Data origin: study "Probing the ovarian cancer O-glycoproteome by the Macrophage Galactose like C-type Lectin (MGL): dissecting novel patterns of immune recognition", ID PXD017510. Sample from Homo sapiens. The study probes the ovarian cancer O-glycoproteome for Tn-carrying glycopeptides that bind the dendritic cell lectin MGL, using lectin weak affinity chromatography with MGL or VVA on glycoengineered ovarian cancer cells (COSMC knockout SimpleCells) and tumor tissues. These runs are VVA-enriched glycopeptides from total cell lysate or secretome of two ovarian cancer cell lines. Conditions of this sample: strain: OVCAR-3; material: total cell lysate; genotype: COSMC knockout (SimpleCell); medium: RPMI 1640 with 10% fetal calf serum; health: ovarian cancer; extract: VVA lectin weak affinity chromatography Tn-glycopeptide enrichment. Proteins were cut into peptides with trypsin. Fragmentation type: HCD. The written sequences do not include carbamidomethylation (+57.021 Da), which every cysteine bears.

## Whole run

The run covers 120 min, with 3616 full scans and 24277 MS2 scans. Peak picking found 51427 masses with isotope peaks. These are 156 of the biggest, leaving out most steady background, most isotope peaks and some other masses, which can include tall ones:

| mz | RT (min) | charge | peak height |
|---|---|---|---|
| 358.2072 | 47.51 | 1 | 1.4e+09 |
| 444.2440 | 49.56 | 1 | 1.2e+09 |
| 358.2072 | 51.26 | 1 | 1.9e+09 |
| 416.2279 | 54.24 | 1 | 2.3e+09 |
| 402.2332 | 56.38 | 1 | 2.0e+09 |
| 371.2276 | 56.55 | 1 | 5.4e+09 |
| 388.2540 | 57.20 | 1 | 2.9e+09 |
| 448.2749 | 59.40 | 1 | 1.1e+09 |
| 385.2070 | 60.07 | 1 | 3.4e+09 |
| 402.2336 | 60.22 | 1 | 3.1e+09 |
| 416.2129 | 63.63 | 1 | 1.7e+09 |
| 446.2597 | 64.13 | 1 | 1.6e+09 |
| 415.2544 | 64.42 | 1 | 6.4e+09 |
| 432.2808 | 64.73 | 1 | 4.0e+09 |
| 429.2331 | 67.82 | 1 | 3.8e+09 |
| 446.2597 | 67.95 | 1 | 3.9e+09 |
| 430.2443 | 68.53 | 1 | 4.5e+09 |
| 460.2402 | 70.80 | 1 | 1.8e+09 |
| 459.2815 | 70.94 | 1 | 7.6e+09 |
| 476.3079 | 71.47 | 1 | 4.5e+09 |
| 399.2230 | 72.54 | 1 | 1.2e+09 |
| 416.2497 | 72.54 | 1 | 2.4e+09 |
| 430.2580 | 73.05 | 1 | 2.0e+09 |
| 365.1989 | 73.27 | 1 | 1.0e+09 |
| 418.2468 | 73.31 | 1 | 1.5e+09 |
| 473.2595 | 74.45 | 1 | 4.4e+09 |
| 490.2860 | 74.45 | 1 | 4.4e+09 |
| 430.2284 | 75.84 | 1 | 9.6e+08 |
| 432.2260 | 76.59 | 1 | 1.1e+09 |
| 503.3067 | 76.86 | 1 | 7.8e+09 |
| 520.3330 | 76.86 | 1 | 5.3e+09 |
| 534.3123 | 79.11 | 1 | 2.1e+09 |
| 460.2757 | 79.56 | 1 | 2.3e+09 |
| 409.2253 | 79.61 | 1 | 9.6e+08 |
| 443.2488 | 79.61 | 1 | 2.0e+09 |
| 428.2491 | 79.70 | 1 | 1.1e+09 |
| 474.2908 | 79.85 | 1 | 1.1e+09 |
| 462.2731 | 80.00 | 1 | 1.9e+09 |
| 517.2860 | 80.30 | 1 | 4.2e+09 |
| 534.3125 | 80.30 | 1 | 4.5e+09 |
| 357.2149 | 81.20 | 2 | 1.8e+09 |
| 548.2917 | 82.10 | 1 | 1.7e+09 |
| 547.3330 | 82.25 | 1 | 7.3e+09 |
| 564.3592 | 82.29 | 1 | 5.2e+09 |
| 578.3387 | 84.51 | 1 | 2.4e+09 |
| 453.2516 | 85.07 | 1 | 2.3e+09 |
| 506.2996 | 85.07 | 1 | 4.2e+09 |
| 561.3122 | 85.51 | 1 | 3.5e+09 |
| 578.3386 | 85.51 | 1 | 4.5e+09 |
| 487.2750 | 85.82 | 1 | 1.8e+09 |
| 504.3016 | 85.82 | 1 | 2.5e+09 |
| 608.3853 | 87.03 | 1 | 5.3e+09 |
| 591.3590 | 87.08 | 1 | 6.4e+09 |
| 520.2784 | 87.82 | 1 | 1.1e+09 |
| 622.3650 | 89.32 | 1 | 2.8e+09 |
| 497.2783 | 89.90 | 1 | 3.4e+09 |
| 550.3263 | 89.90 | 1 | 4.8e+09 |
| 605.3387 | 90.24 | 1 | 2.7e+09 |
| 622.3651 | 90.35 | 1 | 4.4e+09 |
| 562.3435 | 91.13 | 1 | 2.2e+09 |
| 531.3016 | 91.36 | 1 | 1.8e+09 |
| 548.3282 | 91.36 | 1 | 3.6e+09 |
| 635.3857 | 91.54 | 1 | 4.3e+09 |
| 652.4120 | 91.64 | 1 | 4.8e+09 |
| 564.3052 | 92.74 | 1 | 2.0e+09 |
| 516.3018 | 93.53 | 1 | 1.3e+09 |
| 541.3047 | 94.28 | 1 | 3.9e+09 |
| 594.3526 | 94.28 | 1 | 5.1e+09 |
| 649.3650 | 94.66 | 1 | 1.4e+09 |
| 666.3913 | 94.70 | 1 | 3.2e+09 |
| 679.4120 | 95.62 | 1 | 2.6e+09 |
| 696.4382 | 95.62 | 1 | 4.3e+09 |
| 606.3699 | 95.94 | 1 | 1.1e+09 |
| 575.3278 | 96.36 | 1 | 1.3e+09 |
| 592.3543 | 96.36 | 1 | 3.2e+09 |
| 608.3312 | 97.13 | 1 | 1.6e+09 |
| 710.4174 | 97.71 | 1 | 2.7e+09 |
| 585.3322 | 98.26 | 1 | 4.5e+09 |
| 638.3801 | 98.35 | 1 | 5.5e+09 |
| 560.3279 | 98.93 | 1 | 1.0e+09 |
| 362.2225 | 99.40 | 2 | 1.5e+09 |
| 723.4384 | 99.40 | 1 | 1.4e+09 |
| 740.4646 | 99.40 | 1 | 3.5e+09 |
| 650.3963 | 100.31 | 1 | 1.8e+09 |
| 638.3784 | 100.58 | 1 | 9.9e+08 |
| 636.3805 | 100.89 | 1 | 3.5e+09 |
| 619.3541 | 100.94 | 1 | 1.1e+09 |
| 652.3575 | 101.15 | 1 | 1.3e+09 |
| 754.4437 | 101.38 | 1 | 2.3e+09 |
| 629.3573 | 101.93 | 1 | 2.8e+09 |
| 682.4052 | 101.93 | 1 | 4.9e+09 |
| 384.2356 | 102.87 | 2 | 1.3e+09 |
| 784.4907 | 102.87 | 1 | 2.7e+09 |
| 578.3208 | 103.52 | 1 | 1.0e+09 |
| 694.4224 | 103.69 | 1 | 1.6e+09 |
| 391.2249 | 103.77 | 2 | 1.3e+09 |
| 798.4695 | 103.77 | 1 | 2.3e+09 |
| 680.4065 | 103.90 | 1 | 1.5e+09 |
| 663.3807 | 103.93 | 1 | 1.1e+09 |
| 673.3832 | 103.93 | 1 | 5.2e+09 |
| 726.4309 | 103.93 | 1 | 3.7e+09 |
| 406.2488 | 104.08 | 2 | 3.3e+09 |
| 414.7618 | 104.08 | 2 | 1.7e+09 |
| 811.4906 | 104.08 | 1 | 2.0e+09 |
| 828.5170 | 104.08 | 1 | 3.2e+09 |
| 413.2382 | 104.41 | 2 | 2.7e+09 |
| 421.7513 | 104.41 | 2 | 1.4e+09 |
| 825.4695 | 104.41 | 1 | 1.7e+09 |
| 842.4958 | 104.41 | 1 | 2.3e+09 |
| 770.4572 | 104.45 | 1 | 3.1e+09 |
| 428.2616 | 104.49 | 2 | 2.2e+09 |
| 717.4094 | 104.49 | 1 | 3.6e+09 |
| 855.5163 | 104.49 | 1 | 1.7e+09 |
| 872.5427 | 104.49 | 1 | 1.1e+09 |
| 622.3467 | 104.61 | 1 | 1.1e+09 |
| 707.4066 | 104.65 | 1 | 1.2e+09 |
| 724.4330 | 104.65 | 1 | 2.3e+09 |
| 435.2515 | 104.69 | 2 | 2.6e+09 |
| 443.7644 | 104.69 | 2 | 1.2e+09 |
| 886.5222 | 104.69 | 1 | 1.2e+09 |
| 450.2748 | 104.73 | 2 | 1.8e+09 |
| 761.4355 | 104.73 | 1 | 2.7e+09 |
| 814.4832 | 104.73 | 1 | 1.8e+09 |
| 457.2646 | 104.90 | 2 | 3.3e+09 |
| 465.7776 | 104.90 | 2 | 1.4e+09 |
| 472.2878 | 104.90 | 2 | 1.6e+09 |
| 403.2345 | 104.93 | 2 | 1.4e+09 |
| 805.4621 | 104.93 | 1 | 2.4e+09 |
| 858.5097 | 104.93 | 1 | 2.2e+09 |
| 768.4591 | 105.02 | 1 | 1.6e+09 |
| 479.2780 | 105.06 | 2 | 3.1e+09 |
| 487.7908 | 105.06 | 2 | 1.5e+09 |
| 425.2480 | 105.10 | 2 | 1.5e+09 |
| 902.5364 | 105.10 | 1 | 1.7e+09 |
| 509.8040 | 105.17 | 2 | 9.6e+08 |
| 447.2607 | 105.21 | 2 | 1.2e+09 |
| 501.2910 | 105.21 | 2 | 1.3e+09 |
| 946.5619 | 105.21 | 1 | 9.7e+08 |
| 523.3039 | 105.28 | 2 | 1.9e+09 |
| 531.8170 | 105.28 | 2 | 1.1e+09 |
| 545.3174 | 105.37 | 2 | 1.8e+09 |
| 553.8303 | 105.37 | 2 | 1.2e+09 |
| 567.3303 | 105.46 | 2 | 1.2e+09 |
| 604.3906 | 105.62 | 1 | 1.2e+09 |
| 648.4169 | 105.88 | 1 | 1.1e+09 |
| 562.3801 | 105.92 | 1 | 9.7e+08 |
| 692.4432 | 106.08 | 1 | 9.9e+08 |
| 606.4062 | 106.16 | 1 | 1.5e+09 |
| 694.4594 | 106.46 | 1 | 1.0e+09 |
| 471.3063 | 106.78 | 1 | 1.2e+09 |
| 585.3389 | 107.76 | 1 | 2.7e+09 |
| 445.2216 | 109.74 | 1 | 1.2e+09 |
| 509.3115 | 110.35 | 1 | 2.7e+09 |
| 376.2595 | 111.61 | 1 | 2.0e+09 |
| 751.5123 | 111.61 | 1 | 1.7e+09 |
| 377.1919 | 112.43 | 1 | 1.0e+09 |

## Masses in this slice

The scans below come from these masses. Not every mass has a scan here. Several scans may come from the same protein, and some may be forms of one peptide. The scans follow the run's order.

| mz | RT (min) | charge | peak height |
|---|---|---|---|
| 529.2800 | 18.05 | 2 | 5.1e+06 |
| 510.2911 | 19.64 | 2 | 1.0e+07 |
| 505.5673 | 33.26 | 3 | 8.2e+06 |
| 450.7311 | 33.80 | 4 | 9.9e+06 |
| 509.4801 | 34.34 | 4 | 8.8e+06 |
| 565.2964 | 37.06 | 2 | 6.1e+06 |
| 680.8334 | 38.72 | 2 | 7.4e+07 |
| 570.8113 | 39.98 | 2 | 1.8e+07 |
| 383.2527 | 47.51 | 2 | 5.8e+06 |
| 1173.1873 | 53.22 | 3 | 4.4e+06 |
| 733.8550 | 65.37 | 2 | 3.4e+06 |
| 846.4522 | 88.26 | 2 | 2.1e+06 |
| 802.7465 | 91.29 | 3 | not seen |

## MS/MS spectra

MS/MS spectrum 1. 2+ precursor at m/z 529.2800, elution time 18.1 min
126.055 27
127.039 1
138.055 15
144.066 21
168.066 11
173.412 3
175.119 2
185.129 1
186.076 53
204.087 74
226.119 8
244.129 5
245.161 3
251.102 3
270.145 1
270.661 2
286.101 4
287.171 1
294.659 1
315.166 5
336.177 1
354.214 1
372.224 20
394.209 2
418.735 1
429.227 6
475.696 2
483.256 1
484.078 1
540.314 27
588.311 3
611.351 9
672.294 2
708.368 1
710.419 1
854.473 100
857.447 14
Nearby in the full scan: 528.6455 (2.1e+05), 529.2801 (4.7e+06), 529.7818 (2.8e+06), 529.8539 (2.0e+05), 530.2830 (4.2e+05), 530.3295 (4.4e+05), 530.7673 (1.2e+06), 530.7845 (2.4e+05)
Ranked matches:
#1 GS[Glycan:O-HexNAc1]VAPAPGAK | high
From: Xyloside xylosyltransferase 1 (XXYLT1, Q8NBI6)
Annotated peaks:
m/z 138.055: oxonium HexNAc fragment
m/z 144.066: oxonium HexNAc fragment
m/z 168.066: oxonium HexNAc-2H2O
m/z 186.076: oxonium HexNAc-H2O
m/z 204.087: oxonium HexNAc
m/z 226.119: b3-H2O
m/z 244.129: b3
m/z 270.661: y6^2+
m/z 287.171: a4
m/z 315.166: b4
m/z 354.214: y4-H2O
m/z 372.224: y4
m/z 394.209: b5-H2O
m/z 483.256: b6
m/z 540.314: y6
m/z 611.351: y7
m/z 708.368: b9
m/z 710.419: y8
m/z 854.473: Y0

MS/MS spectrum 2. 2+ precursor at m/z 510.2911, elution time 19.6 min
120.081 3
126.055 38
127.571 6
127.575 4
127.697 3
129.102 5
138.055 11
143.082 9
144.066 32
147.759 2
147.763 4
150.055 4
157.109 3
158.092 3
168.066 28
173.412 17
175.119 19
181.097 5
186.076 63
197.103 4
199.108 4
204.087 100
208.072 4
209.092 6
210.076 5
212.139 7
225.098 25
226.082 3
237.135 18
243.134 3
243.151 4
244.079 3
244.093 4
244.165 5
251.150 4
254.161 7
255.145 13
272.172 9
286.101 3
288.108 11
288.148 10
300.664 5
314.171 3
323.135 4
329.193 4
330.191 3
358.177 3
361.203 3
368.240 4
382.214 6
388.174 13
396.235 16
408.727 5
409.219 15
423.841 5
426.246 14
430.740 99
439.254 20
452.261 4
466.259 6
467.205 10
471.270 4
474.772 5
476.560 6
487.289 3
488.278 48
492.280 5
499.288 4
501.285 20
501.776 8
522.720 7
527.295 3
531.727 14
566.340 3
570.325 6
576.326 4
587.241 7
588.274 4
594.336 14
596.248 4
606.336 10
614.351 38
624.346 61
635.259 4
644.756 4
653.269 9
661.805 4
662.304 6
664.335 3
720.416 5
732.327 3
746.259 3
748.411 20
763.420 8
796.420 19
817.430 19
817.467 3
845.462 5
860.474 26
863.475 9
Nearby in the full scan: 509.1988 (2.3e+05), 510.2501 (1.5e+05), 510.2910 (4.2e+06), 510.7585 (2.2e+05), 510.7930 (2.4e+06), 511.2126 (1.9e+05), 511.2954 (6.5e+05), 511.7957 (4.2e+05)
Ranked matches:
#1 AAPRPTPGPR | very high
From: UDP-GlcNAc:betaGal beta-1,3-N-acetylglucosaminyltransferase 9 (B3GNT9, Q6UX72)
Annotated peaks:
m/z 143.082: b2
m/z 157.109: y1-H2O
m/z 158.092: y1-NH3
m/z 175.119: y1
m/z 212.139: a3
m/z 254.161: y2-H2O
m/z 255.145: y2-NH3
m/z 272.172: y2
m/z 329.193: y3
m/z 368.240: a4
m/z 382.214: y7-NH3^2+
m/z 396.235: b4
m/z 409.219: y4-NH3
m/z 426.246: y4
m/z 430.740: y8-NH3^2+
m/z 439.254: y8^2+
m/z 452.261: int. PRPT
m/z 466.259: y9-NH3^2+
m/z 474.772: y9^2+
m/z 501.285: prec-H2O^2+
m/z 501.776: prec-NH3^2+
m/z 527.295: y5
m/z 566.340: a6
m/z 576.326: b6-H2O
m/z 594.336: b6
m/z 606.336: y6-H2O
m/z 624.346: y6
m/z 720.416: a8
m/z 748.411: b8
m/z 763.420: y7-NH3
m/z 817.467: a9
m/z 845.462: b9
m/z 860.474: y8-NH3

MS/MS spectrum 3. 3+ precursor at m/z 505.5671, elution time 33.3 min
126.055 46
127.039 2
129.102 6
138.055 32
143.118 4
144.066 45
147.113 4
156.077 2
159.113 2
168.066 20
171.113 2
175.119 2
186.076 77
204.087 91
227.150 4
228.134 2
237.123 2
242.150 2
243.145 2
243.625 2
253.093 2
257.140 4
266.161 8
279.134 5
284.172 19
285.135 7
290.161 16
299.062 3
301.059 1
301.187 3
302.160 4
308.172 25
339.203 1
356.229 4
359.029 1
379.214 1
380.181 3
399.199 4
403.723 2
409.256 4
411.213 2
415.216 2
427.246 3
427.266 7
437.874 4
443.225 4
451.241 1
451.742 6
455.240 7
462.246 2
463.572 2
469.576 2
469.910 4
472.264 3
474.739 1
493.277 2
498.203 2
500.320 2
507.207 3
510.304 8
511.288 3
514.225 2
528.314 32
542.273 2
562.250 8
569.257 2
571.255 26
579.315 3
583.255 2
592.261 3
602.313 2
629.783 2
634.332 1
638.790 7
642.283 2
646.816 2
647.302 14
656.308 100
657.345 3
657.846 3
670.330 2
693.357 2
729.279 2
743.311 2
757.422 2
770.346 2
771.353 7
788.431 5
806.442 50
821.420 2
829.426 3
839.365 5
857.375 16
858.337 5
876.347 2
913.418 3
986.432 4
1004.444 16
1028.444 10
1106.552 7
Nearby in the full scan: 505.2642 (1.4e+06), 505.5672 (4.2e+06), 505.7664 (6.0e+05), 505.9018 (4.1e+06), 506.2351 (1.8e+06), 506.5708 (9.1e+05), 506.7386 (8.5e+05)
Ranked matches:
#1 GIHFS[Glycan:O-HexNAc1]QQDDHK | high
From: LysM and putative peptidoglycan-binding domain-containing protein 3 (LYSMD3, Q7Z3D4)
Annotated peaks:
m/z 129.102: y1-H2O
m/z 138.055: oxonium HexNAc fragment
m/z 143.118: a2
m/z 144.066: oxonium HexNAc fragment
m/z 147.113: y1
m/z 168.066: oxonium HexNAc-2H2O
m/z 171.113: b2
m/z 186.076: oxonium HexNAc-H2O
m/z 204.087: oxonium HexNAc
m/z 253.093: int. DH
m/z 257.140: int. HF-CO
m/z 266.161: y2-H2O
m/z 284.172: y2
m/z 285.135: int. HF
m/z 290.161: b3-H2O
m/z 308.172: b3
m/z 399.199: y3
m/z 427.246: a4
m/z 437.874: Y0^3+
m/z 455.240: b4
m/z 514.225: y4
m/z 542.273: b5
m/z 562.250: y9-H2O^2+
m/z 571.255: y9^2+
m/z 583.255: b10^2+
m/z 642.283: y5
m/z 656.308: Y0^2+
m/z 670.330: b6
m/z 770.346: y6
m/z 839.365: y7-H2O
m/z 857.375: y7
m/z 913.418: b8
m/z 986.432: y8-H2O
m/z 1004.444: y8
m/z 1028.444: b9

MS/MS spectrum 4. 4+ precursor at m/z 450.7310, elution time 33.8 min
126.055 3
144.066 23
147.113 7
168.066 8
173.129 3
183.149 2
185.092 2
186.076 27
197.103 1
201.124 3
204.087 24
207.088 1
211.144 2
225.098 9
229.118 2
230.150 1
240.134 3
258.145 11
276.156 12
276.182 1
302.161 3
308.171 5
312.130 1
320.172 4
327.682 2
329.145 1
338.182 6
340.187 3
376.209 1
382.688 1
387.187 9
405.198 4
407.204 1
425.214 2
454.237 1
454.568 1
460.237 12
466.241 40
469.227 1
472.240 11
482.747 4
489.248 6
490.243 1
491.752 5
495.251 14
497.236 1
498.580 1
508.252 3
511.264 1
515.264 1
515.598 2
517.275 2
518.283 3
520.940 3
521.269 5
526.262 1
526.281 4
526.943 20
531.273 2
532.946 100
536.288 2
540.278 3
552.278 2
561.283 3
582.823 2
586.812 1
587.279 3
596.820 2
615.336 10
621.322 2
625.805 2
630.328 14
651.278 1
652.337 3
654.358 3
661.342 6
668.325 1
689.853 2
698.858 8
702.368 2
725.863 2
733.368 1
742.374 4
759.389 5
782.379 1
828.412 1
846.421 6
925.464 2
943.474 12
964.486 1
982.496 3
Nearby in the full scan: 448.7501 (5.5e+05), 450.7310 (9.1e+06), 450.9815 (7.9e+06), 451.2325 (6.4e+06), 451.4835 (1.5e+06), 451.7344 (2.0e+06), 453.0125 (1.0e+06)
Ranked matches: none found

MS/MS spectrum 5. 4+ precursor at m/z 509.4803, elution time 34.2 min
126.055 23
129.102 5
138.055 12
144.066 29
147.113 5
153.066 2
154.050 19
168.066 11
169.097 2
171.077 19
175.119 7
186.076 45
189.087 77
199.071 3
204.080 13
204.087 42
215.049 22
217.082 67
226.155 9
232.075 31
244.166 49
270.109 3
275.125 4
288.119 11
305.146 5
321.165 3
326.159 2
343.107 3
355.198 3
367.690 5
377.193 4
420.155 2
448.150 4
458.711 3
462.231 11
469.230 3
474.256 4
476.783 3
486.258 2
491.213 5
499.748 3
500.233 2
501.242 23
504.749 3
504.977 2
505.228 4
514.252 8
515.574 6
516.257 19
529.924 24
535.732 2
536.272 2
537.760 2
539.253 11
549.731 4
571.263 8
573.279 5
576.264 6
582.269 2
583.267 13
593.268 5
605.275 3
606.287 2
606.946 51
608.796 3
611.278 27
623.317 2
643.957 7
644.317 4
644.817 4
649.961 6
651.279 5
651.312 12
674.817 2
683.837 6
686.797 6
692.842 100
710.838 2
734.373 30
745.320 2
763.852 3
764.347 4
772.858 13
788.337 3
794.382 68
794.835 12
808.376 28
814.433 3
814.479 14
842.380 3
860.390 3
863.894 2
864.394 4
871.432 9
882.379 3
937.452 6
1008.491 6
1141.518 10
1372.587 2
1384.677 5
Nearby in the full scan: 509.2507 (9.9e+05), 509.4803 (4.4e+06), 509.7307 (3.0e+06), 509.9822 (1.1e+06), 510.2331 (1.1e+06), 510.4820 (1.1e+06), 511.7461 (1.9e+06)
Ranked matches:
#1 SEACPAAHHHPTYEPK with O-linked sugar of composition HexNAc1 (+203.079 Da) (unlocalised) | high
From: CD164 sialomucin-like 2 protein (CD164L2, Q6UWJ8)
Annotated peaks:
m/z 129.102: y1-H2O
m/z 138.055: oxonium HexNAc fragment
m/z 144.066: oxonium HexNAc fragment
m/z 147.113: y1
m/z 168.066: oxonium HexNAc-2H2O
m/z 169.097: int. PA
m/z 186.076: oxonium HexNAc-H2O
m/z 189.087: a2
m/z 199.071: b2-H2O
m/z 204.080: int. AC-CO
m/z 204.087: oxonium HexNAc
m/z 217.082: b2
m/z 226.155: y2-H2O
m/z 232.075: int. AC
m/z 244.166: y2
m/z 270.109: b3-H2O
m/z 275.125: int. HH
m/z 288.119: b3
m/z 355.198: y3-H2O
m/z 367.690: y6^2+
m/z 377.193: int. PAAH
m/z 420.155: a4
m/z 448.150: b4
m/z 458.711: Y0^4+
m/z 462.231: y12^3+
m/z 491.213: int. PTYE
m/z 504.749: y8^2+
m/z 514.252: int. PAAHH
m/z 515.574: y13^3+
m/z 536.272: y4
m/z 539.253: y14^3+
m/z 549.731: b10^2+
m/z 573.279: y9^2+
m/z 582.269: y15^3+
m/z 608.796: y10^2+
m/z 611.278: Y0^3+
m/z 644.317: y11^2+
m/z 644.817: y11^2+ isotope
m/z 651.312: int. PAAHHH
m/z 683.837: y12-H2O^2+
m/z 692.842: y12^2+
m/z 734.373: y6
m/z 763.852: y13-H2O^2+
m/z 764.347: y13-NH3^2+
m/z 772.858: y13^2+
m/z 794.835: b14^2+
m/z 808.376: y14^2+
m/z 863.894: y15-H2O^2+
m/z 864.394: y15-H2O^2+ isotope
m/z 871.432: y7
m/z 1008.491: y8
m/z 1384.677: y12

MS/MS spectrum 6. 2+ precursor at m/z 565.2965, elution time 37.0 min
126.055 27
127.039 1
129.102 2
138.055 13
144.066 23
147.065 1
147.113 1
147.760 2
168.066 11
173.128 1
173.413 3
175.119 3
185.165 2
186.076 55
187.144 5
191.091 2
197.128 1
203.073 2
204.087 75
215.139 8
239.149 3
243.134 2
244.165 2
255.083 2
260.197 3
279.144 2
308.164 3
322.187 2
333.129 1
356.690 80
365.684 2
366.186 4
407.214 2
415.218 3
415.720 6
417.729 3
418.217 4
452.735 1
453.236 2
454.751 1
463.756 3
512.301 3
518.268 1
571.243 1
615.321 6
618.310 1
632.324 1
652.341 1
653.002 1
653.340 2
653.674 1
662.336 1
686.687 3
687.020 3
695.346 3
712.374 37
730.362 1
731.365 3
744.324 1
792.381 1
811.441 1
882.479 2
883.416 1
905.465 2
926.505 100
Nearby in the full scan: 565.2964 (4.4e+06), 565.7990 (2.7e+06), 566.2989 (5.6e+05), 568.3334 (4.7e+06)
Ranked matches:
#1 ITPPSQQR + O-linked sugar of composition HexNAc1 (+203.079 Da) (site open) | high
From: LysM and putative peptidoglycan-binding domain-containing protein 3 (LYSMD3, Q7Z3D4)
Annotated peaks:
m/z 138.055: oxonium HexNAc fragment
m/z 144.066: oxonium HexNAc fragment
m/z 168.066: oxonium HexNAc-2H2O
m/z 175.119: y1
m/z 186.076: oxonium HexNAc-H2O
m/z 187.144: a2
m/z 197.128: b2-H2O
m/z 204.087: oxonium HexNAc
m/z 215.139: b2
m/z 308.164: y5^2+
m/z 356.690: y6^2+
m/z 407.214: y7^2+
m/z 463.756: Y0^2+
m/z 518.268: y4
m/z 615.321: y5
m/z 695.346: y6-NH3
m/z 712.374: y6
m/z 926.505: Y0

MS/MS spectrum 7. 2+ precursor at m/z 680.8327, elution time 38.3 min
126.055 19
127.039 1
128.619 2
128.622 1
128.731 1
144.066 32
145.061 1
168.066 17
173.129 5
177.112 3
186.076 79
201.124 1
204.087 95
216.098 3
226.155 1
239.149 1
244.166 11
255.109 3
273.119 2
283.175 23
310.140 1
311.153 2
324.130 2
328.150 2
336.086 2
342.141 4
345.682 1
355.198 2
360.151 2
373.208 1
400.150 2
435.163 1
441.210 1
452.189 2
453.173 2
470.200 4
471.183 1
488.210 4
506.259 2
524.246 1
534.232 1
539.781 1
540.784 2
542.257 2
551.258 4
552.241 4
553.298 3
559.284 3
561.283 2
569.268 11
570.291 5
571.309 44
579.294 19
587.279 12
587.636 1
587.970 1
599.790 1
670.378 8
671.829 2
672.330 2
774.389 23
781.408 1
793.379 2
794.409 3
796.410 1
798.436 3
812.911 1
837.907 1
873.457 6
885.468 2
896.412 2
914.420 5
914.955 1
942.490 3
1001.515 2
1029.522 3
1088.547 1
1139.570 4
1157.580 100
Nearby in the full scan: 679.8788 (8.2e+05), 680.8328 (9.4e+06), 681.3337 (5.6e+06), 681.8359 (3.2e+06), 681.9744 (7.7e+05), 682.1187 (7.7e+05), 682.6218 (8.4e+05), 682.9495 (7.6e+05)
Ranked matches:
#1 AGSGSQVPT[HexNAc]EPK | high
From: Syndecan-4 (SDC4, P31431)
Annotated peaks:
m/z 216.098: b3
m/z 226.155: y2-H2O
m/z 244.166: y2
m/z 255.109: b4-H2O
m/z 273.119: b4
m/z 342.141: b5-H2O
m/z 355.198: y3-H2O
m/z 360.151: b5
m/z 373.208: y3
m/z 470.200: b6-H2O
m/z 471.183: b6-NH3
m/z 488.210: b6
m/z 559.284: a7
m/z 569.268: b7-H2O
m/z 587.279: b7
m/z 671.829: prec-H2O^2+
m/z 672.330: prec-H2O^2+ isotope
m/z 774.389: y5
m/z 873.457: y6
m/z 1001.515: y7
m/z 1088.547: y8

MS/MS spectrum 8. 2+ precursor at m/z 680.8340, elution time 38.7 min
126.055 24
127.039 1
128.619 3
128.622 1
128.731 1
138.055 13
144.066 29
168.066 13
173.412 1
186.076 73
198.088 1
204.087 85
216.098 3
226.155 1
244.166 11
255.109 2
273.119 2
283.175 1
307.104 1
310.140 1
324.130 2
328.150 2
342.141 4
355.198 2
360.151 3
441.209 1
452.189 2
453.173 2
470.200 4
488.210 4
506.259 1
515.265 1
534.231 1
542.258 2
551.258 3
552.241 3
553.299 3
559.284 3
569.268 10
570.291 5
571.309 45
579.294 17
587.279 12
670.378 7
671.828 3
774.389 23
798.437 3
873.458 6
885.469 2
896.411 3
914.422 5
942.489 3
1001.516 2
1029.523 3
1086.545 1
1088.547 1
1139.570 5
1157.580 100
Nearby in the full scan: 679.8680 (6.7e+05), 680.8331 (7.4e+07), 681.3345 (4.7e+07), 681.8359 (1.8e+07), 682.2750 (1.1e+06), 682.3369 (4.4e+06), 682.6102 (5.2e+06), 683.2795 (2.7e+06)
Ranked matches:
#1 AGSGSQVPTEPK plus O-linked sugar of composition HexNAc1 (+203.079 Da), site not determined | high
From: Syndecan-4 (SDC4, P31431)
Annotated peaks:
m/z 138.055: oxonium HexNAc fragment
m/z 144.066: oxonium HexNAc fragment
m/z 168.066: oxonium HexNAc-2H2O
m/z 186.076: oxonium HexNAc-H2O
m/z 198.088: b3-H2O
m/z 204.087: oxonium HexNAc
m/z 216.098: b3
m/z 226.155: y2-H2O
m/z 244.166: y2
m/z 255.109: b4-H2O
m/z 273.119: b4
m/z 310.140: int. PTE-H2O
m/z 328.150: int. PTE
m/z 342.141: b5-H2O
m/z 355.198: y3-H2O
m/z 360.151: b5
m/z 470.200: b6-H2O
m/z 488.210: b6
m/z 506.259: y10-H2O^2+
m/z 515.265: y10^2+
m/z 553.299: y5-H2O
m/z 559.284: a7
m/z 569.268: b7-H2O
m/z 571.309: y5
m/z 579.294: Y0^2+
m/z 587.279: b7
m/z 670.378: y6
m/z 798.437: y7
m/z 885.469: y8
m/z 896.411: b10-H2O
m/z 914.422: b10
m/z 942.489: y9
m/z 1029.523: y10
m/z 1086.545: y11
m/z 1157.580: Y0

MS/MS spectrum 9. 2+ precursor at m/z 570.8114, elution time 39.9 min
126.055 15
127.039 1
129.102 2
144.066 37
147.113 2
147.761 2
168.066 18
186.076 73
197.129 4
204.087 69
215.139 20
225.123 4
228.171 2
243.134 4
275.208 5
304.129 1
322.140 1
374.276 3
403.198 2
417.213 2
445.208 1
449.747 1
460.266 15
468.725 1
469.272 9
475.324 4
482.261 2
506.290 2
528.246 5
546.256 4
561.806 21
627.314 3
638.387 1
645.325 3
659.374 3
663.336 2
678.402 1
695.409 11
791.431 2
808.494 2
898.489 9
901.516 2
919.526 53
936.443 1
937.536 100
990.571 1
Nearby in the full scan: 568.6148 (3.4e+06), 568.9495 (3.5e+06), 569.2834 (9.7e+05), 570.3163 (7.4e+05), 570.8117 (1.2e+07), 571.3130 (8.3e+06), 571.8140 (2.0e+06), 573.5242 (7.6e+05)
Ranked matches:
#1 ELGYT[HexNAc]VKK | very low
From: Alpha-2-macroglobulin receptor-associated protein (LRPAP1, P30533), if the peptide is right
Annotated peaks:
m/z 129.102: y1-H2O
m/z 147.113: y1
m/z 215.139: a2
m/z 225.123: b2-H2O
m/z 243.134: b2
m/z 275.208: y2
m/z 374.276: y3
m/z 445.208: b4-H2O
m/z 449.747: y6^2+
m/z 506.290: y7^2+
m/z 561.806: prec-H2O^2+
m/z 678.402: y4
m/z 898.489: y6

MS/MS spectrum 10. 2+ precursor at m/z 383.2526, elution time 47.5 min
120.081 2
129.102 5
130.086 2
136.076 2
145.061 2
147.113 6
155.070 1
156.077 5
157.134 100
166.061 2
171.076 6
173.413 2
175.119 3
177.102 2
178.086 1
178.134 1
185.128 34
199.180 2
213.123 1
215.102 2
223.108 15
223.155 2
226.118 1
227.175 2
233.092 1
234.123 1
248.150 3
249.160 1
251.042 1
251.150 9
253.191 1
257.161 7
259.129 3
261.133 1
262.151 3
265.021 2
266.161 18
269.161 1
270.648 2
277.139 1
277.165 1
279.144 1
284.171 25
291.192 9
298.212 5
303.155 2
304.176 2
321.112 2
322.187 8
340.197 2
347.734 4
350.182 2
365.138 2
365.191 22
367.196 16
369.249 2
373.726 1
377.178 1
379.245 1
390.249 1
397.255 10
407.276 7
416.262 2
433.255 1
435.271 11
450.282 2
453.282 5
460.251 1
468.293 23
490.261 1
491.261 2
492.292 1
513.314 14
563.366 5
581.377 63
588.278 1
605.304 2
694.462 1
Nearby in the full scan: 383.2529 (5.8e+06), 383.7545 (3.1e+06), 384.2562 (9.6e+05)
Ranked matches:
#1 ALLLAHK | low
From: Protein timeless homolog (TIMELESS, Q9UNS1), if the peptide is right
Annotated peaks:
m/z 129.102: y1-H2O
m/z 130.086: y1-NH3
m/z 147.113: y1
m/z 157.134: a2
m/z 185.128: b2
m/z 199.180: int. LL-CO
m/z 227.175: int. LL
m/z 266.161: y2-H2O
m/z 284.171: y2
m/z 291.192: y5^2+
m/z 298.212: b3
m/z 322.187: int. LAH
m/z 347.734: y6^2+
m/z 435.271: int. LLAH
m/z 450.282: y4-H2O
m/z 468.293: y4
m/z 581.377: y5
m/z 694.462: y6

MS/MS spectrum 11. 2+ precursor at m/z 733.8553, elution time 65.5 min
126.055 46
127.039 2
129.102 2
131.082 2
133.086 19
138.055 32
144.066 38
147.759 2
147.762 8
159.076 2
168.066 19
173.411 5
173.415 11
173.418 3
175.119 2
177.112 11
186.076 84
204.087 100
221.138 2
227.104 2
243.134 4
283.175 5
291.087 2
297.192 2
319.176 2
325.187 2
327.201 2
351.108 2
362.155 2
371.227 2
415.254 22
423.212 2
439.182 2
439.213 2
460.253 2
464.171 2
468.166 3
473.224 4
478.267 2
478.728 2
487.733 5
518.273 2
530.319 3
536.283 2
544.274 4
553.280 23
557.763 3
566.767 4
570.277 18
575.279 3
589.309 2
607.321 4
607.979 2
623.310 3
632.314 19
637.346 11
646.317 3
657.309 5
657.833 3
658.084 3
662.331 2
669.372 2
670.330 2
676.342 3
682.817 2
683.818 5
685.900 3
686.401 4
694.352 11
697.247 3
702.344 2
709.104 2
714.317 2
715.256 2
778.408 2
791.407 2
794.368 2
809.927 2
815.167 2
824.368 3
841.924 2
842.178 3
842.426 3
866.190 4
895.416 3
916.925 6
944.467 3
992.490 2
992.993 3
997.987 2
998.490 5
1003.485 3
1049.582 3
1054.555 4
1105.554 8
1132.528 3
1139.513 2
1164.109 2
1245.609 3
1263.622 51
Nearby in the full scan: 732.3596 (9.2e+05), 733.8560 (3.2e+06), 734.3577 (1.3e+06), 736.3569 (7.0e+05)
Ranked matches:
#1 ASPLTHSPPDEL, carrying O-linked sugar of composition HexNAc1 (+203.079 Da) at an undetermined site | high
From: Protein canopy homolog 3 (CNPY3, Q9BT09)
Annotated peaks:
m/z 131.082: a2
m/z 138.055: oxonium HexNAc fragment
m/z 144.066: oxonium HexNAc fragment
m/z 159.076: b2
m/z 168.066: oxonium HexNAc-2H2O
m/z 186.076: oxonium HexNAc-H2O
m/z 204.087: oxonium HexNAc
m/z 243.134: y2-H2O
m/z 439.182: int. PPDE
m/z 473.224: y4
m/z 536.283: int. PLTHS
m/z 544.274: y10-H2O^2+
m/z 553.280: y10^2+
m/z 557.763: b11-H2O^2+
m/z 566.767: b11^2+
m/z 570.277: y5
m/z 589.309: b6-H2O
m/z 607.321: b6
m/z 632.314: Y0^2+
m/z 657.309: y6
m/z 676.342: b7-H2O
m/z 694.352: b7
m/z 791.407: b8
m/z 794.368: y7
m/z 895.416: y8
m/z 1003.485: b10
m/z 1105.554: y10
m/z 1132.528: b11
m/z 1263.622: Y0

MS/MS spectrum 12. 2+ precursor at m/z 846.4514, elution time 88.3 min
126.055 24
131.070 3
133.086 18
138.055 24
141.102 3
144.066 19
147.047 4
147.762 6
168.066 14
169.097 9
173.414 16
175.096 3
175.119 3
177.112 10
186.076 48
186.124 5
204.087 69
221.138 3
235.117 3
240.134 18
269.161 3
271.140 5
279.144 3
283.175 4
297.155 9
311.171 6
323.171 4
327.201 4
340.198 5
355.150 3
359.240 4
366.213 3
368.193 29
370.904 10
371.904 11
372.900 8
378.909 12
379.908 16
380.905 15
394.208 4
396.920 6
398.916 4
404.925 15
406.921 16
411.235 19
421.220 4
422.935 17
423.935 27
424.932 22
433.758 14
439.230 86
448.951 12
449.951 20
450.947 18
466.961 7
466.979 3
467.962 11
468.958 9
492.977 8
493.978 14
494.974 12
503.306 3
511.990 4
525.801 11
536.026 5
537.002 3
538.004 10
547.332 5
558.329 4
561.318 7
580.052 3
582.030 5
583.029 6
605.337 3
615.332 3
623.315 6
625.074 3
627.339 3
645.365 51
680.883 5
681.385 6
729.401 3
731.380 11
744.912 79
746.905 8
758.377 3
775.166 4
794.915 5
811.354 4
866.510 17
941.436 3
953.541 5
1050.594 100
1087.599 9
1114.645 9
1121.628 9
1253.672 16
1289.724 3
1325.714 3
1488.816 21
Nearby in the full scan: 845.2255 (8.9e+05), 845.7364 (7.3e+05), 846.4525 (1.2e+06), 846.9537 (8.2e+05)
Ranked matches:
#1 AGAPAAPS[Glycan:O-HexNAc1]PPALELAR | high
From: Xyloside xylosyltransferase 1 (XXYLT1, Q8NBI6)
Annotated peaks:
m/z 138.055: oxonium HexNAc fragment
m/z 141.102: int. AP-CO
m/z 144.066: oxonium HexNAc fragment
m/z 168.066: oxonium HexNAc-2H2O
m/z 169.097: int. AP
m/z 175.119: y1
m/z 186.076: oxonium HexNAc-H2O
m/z 204.087: oxonium HexNAc
m/z 240.134: int. APA
m/z 269.161: a4
m/z 279.144: b4-H2O
m/z 297.155: b4
m/z 311.171: int. APAA
m/z 340.198: a5
m/z 359.240: y3
m/z 368.193: b5
m/z 411.235: a6
m/z 421.220: b6-H2O
m/z 433.758: y8^2+
m/z 439.230: b6
m/z 525.801: y10^2+
m/z 561.318: y11^2+
m/z 623.315: b8
m/z 645.365: y13^2+
m/z 680.883: y14^2+
m/z 681.385: y14^2+ isotope
m/z 744.912: Y0^2+
m/z 866.510: y8
m/z 953.541: y9
m/z 1050.594: y10
m/z 1121.628: y11
m/z 1289.724: y13
m/z 1488.816: Y0

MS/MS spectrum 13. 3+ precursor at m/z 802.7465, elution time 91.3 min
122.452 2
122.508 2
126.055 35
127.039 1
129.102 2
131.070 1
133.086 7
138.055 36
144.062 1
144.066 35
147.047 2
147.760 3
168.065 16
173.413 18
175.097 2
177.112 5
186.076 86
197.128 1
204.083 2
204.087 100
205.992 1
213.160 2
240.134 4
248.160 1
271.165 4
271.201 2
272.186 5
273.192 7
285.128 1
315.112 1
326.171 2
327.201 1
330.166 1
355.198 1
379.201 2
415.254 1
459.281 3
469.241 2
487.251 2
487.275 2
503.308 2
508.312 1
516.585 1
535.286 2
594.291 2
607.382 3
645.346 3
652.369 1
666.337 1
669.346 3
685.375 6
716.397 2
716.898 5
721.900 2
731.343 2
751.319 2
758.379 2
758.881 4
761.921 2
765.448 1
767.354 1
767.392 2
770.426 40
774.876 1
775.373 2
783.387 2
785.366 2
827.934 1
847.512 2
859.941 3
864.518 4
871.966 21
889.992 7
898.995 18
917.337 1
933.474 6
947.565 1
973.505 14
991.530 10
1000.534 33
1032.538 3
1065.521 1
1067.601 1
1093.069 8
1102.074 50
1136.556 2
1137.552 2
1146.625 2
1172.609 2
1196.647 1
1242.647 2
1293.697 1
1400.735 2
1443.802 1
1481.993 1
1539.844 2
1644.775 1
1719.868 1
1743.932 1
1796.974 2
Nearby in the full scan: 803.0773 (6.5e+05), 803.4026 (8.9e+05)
Ranked matches:
#1 EKPPSLIVPLESQMTK + O-linked sugar of composition HexNAc3 (+609.238 Da) (site open) | high
From: N-acetylglucosamine-1-phosphotransferase subunits alpha/beta (GNPTAB, Q3T906)
Annotated peaks:
m/z 129.102: y1-H2O
m/z 138.055: oxonium HexNAc fragment
m/z 144.066: oxonium HexNAc fragment
m/z 168.065: oxonium HexNAc-2H2O
m/z 186.076: oxonium HexNAc-H2O
m/z 197.128: int. VP
m/z 204.087: oxonium HexNAc
m/z 213.160: int. IV
m/z 240.134: b2-H2O
m/z 248.160: y2
m/z 327.201: a3
m/z 330.166: int. LES
m/z 355.198: b3
m/z 379.201: y3
m/z 508.312: int. PPSLI
m/z 594.291: y5
m/z 607.382: int. PPSLIV
m/z 652.369: b6
m/z 721.900: y13^2+
m/z 765.448: b7
m/z 770.426: y14^2+
m/z 864.518: b8
m/z 898.995: Y0^2+
m/z 933.474: y8
m/z 1000.534: Y1^2+
m/z 1032.538: y9
m/z 1539.844: y14
m/z 1796.974: Y0

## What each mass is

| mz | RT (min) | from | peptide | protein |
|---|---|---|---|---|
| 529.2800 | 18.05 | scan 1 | GS[Glycan:O-HexNAc1]VAPAPGAK | XXYLT1 |
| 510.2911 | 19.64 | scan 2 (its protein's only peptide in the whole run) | AAPRPTPGPR | B3GNT9 (rests on one peptide) |
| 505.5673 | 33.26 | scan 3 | GIHFS[Glycan:O-HexNAc1]QQDDHK | LYSMD3 |
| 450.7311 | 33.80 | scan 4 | unassigned | - |
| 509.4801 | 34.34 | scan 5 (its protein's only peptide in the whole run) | SEACPAAHHHPTYEPK with O-linked sugar of composition HexNAc1 (+203.079 Da) (unlocalised) | CD164L2 (rests on one peptide) |
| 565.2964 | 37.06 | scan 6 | ITPPSQQR with O-linked sugar of composition HexNAc1 (+203.079 Da) (unlocalised) | LYSMD3 |
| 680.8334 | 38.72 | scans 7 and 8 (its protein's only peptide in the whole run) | AGSGSQVPTEPK + O-linked sugar of composition HexNAc1 (+203.079 Da) (site open) | SDC4 (rests on one peptide) |
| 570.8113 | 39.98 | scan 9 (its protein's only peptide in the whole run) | ELGYT[HexNAc]VKK (only a guess) | LRPAP1, if the peptide is right (rests on one peptide) |
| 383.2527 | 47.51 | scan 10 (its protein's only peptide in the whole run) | ALLLAHK (uncertain) | TIMELESS, if the peptide is right (rests on one peptide) |
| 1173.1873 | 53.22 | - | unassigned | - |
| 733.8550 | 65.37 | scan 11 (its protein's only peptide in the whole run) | ASPLTHSPPDEL, carrying O-linked sugar of composition HexNAc1 (+203.079 Da) at an undetermined site | CNPY3 (rests on one peptide) |
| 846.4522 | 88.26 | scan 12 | AGAPAAPS[Glycan:O-HexNAc1]PPALELAR | XXYLT1 |
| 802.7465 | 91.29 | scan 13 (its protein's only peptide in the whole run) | EKPPSLIVPLESQMTK with O-linked sugar of composition HexNAc3 (+609.238 Da); the site is not settled | GNPTAB (rests on one peptide) |

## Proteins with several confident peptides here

- Scans 1 and 12: 2 peptides of Xyloside xylosyltransferase 1 (XXYLT1, Q8NBI6). These scans cover residues 60-85 of its 393 residues.
- Scans 3 and 6: 2 peptides of LysM and putative peptidoglycan-binding domain-containing protein 3 (LYSMD3, Q7Z3D4). These scans cover residues 263-270 and 281-291 of its 306 residues.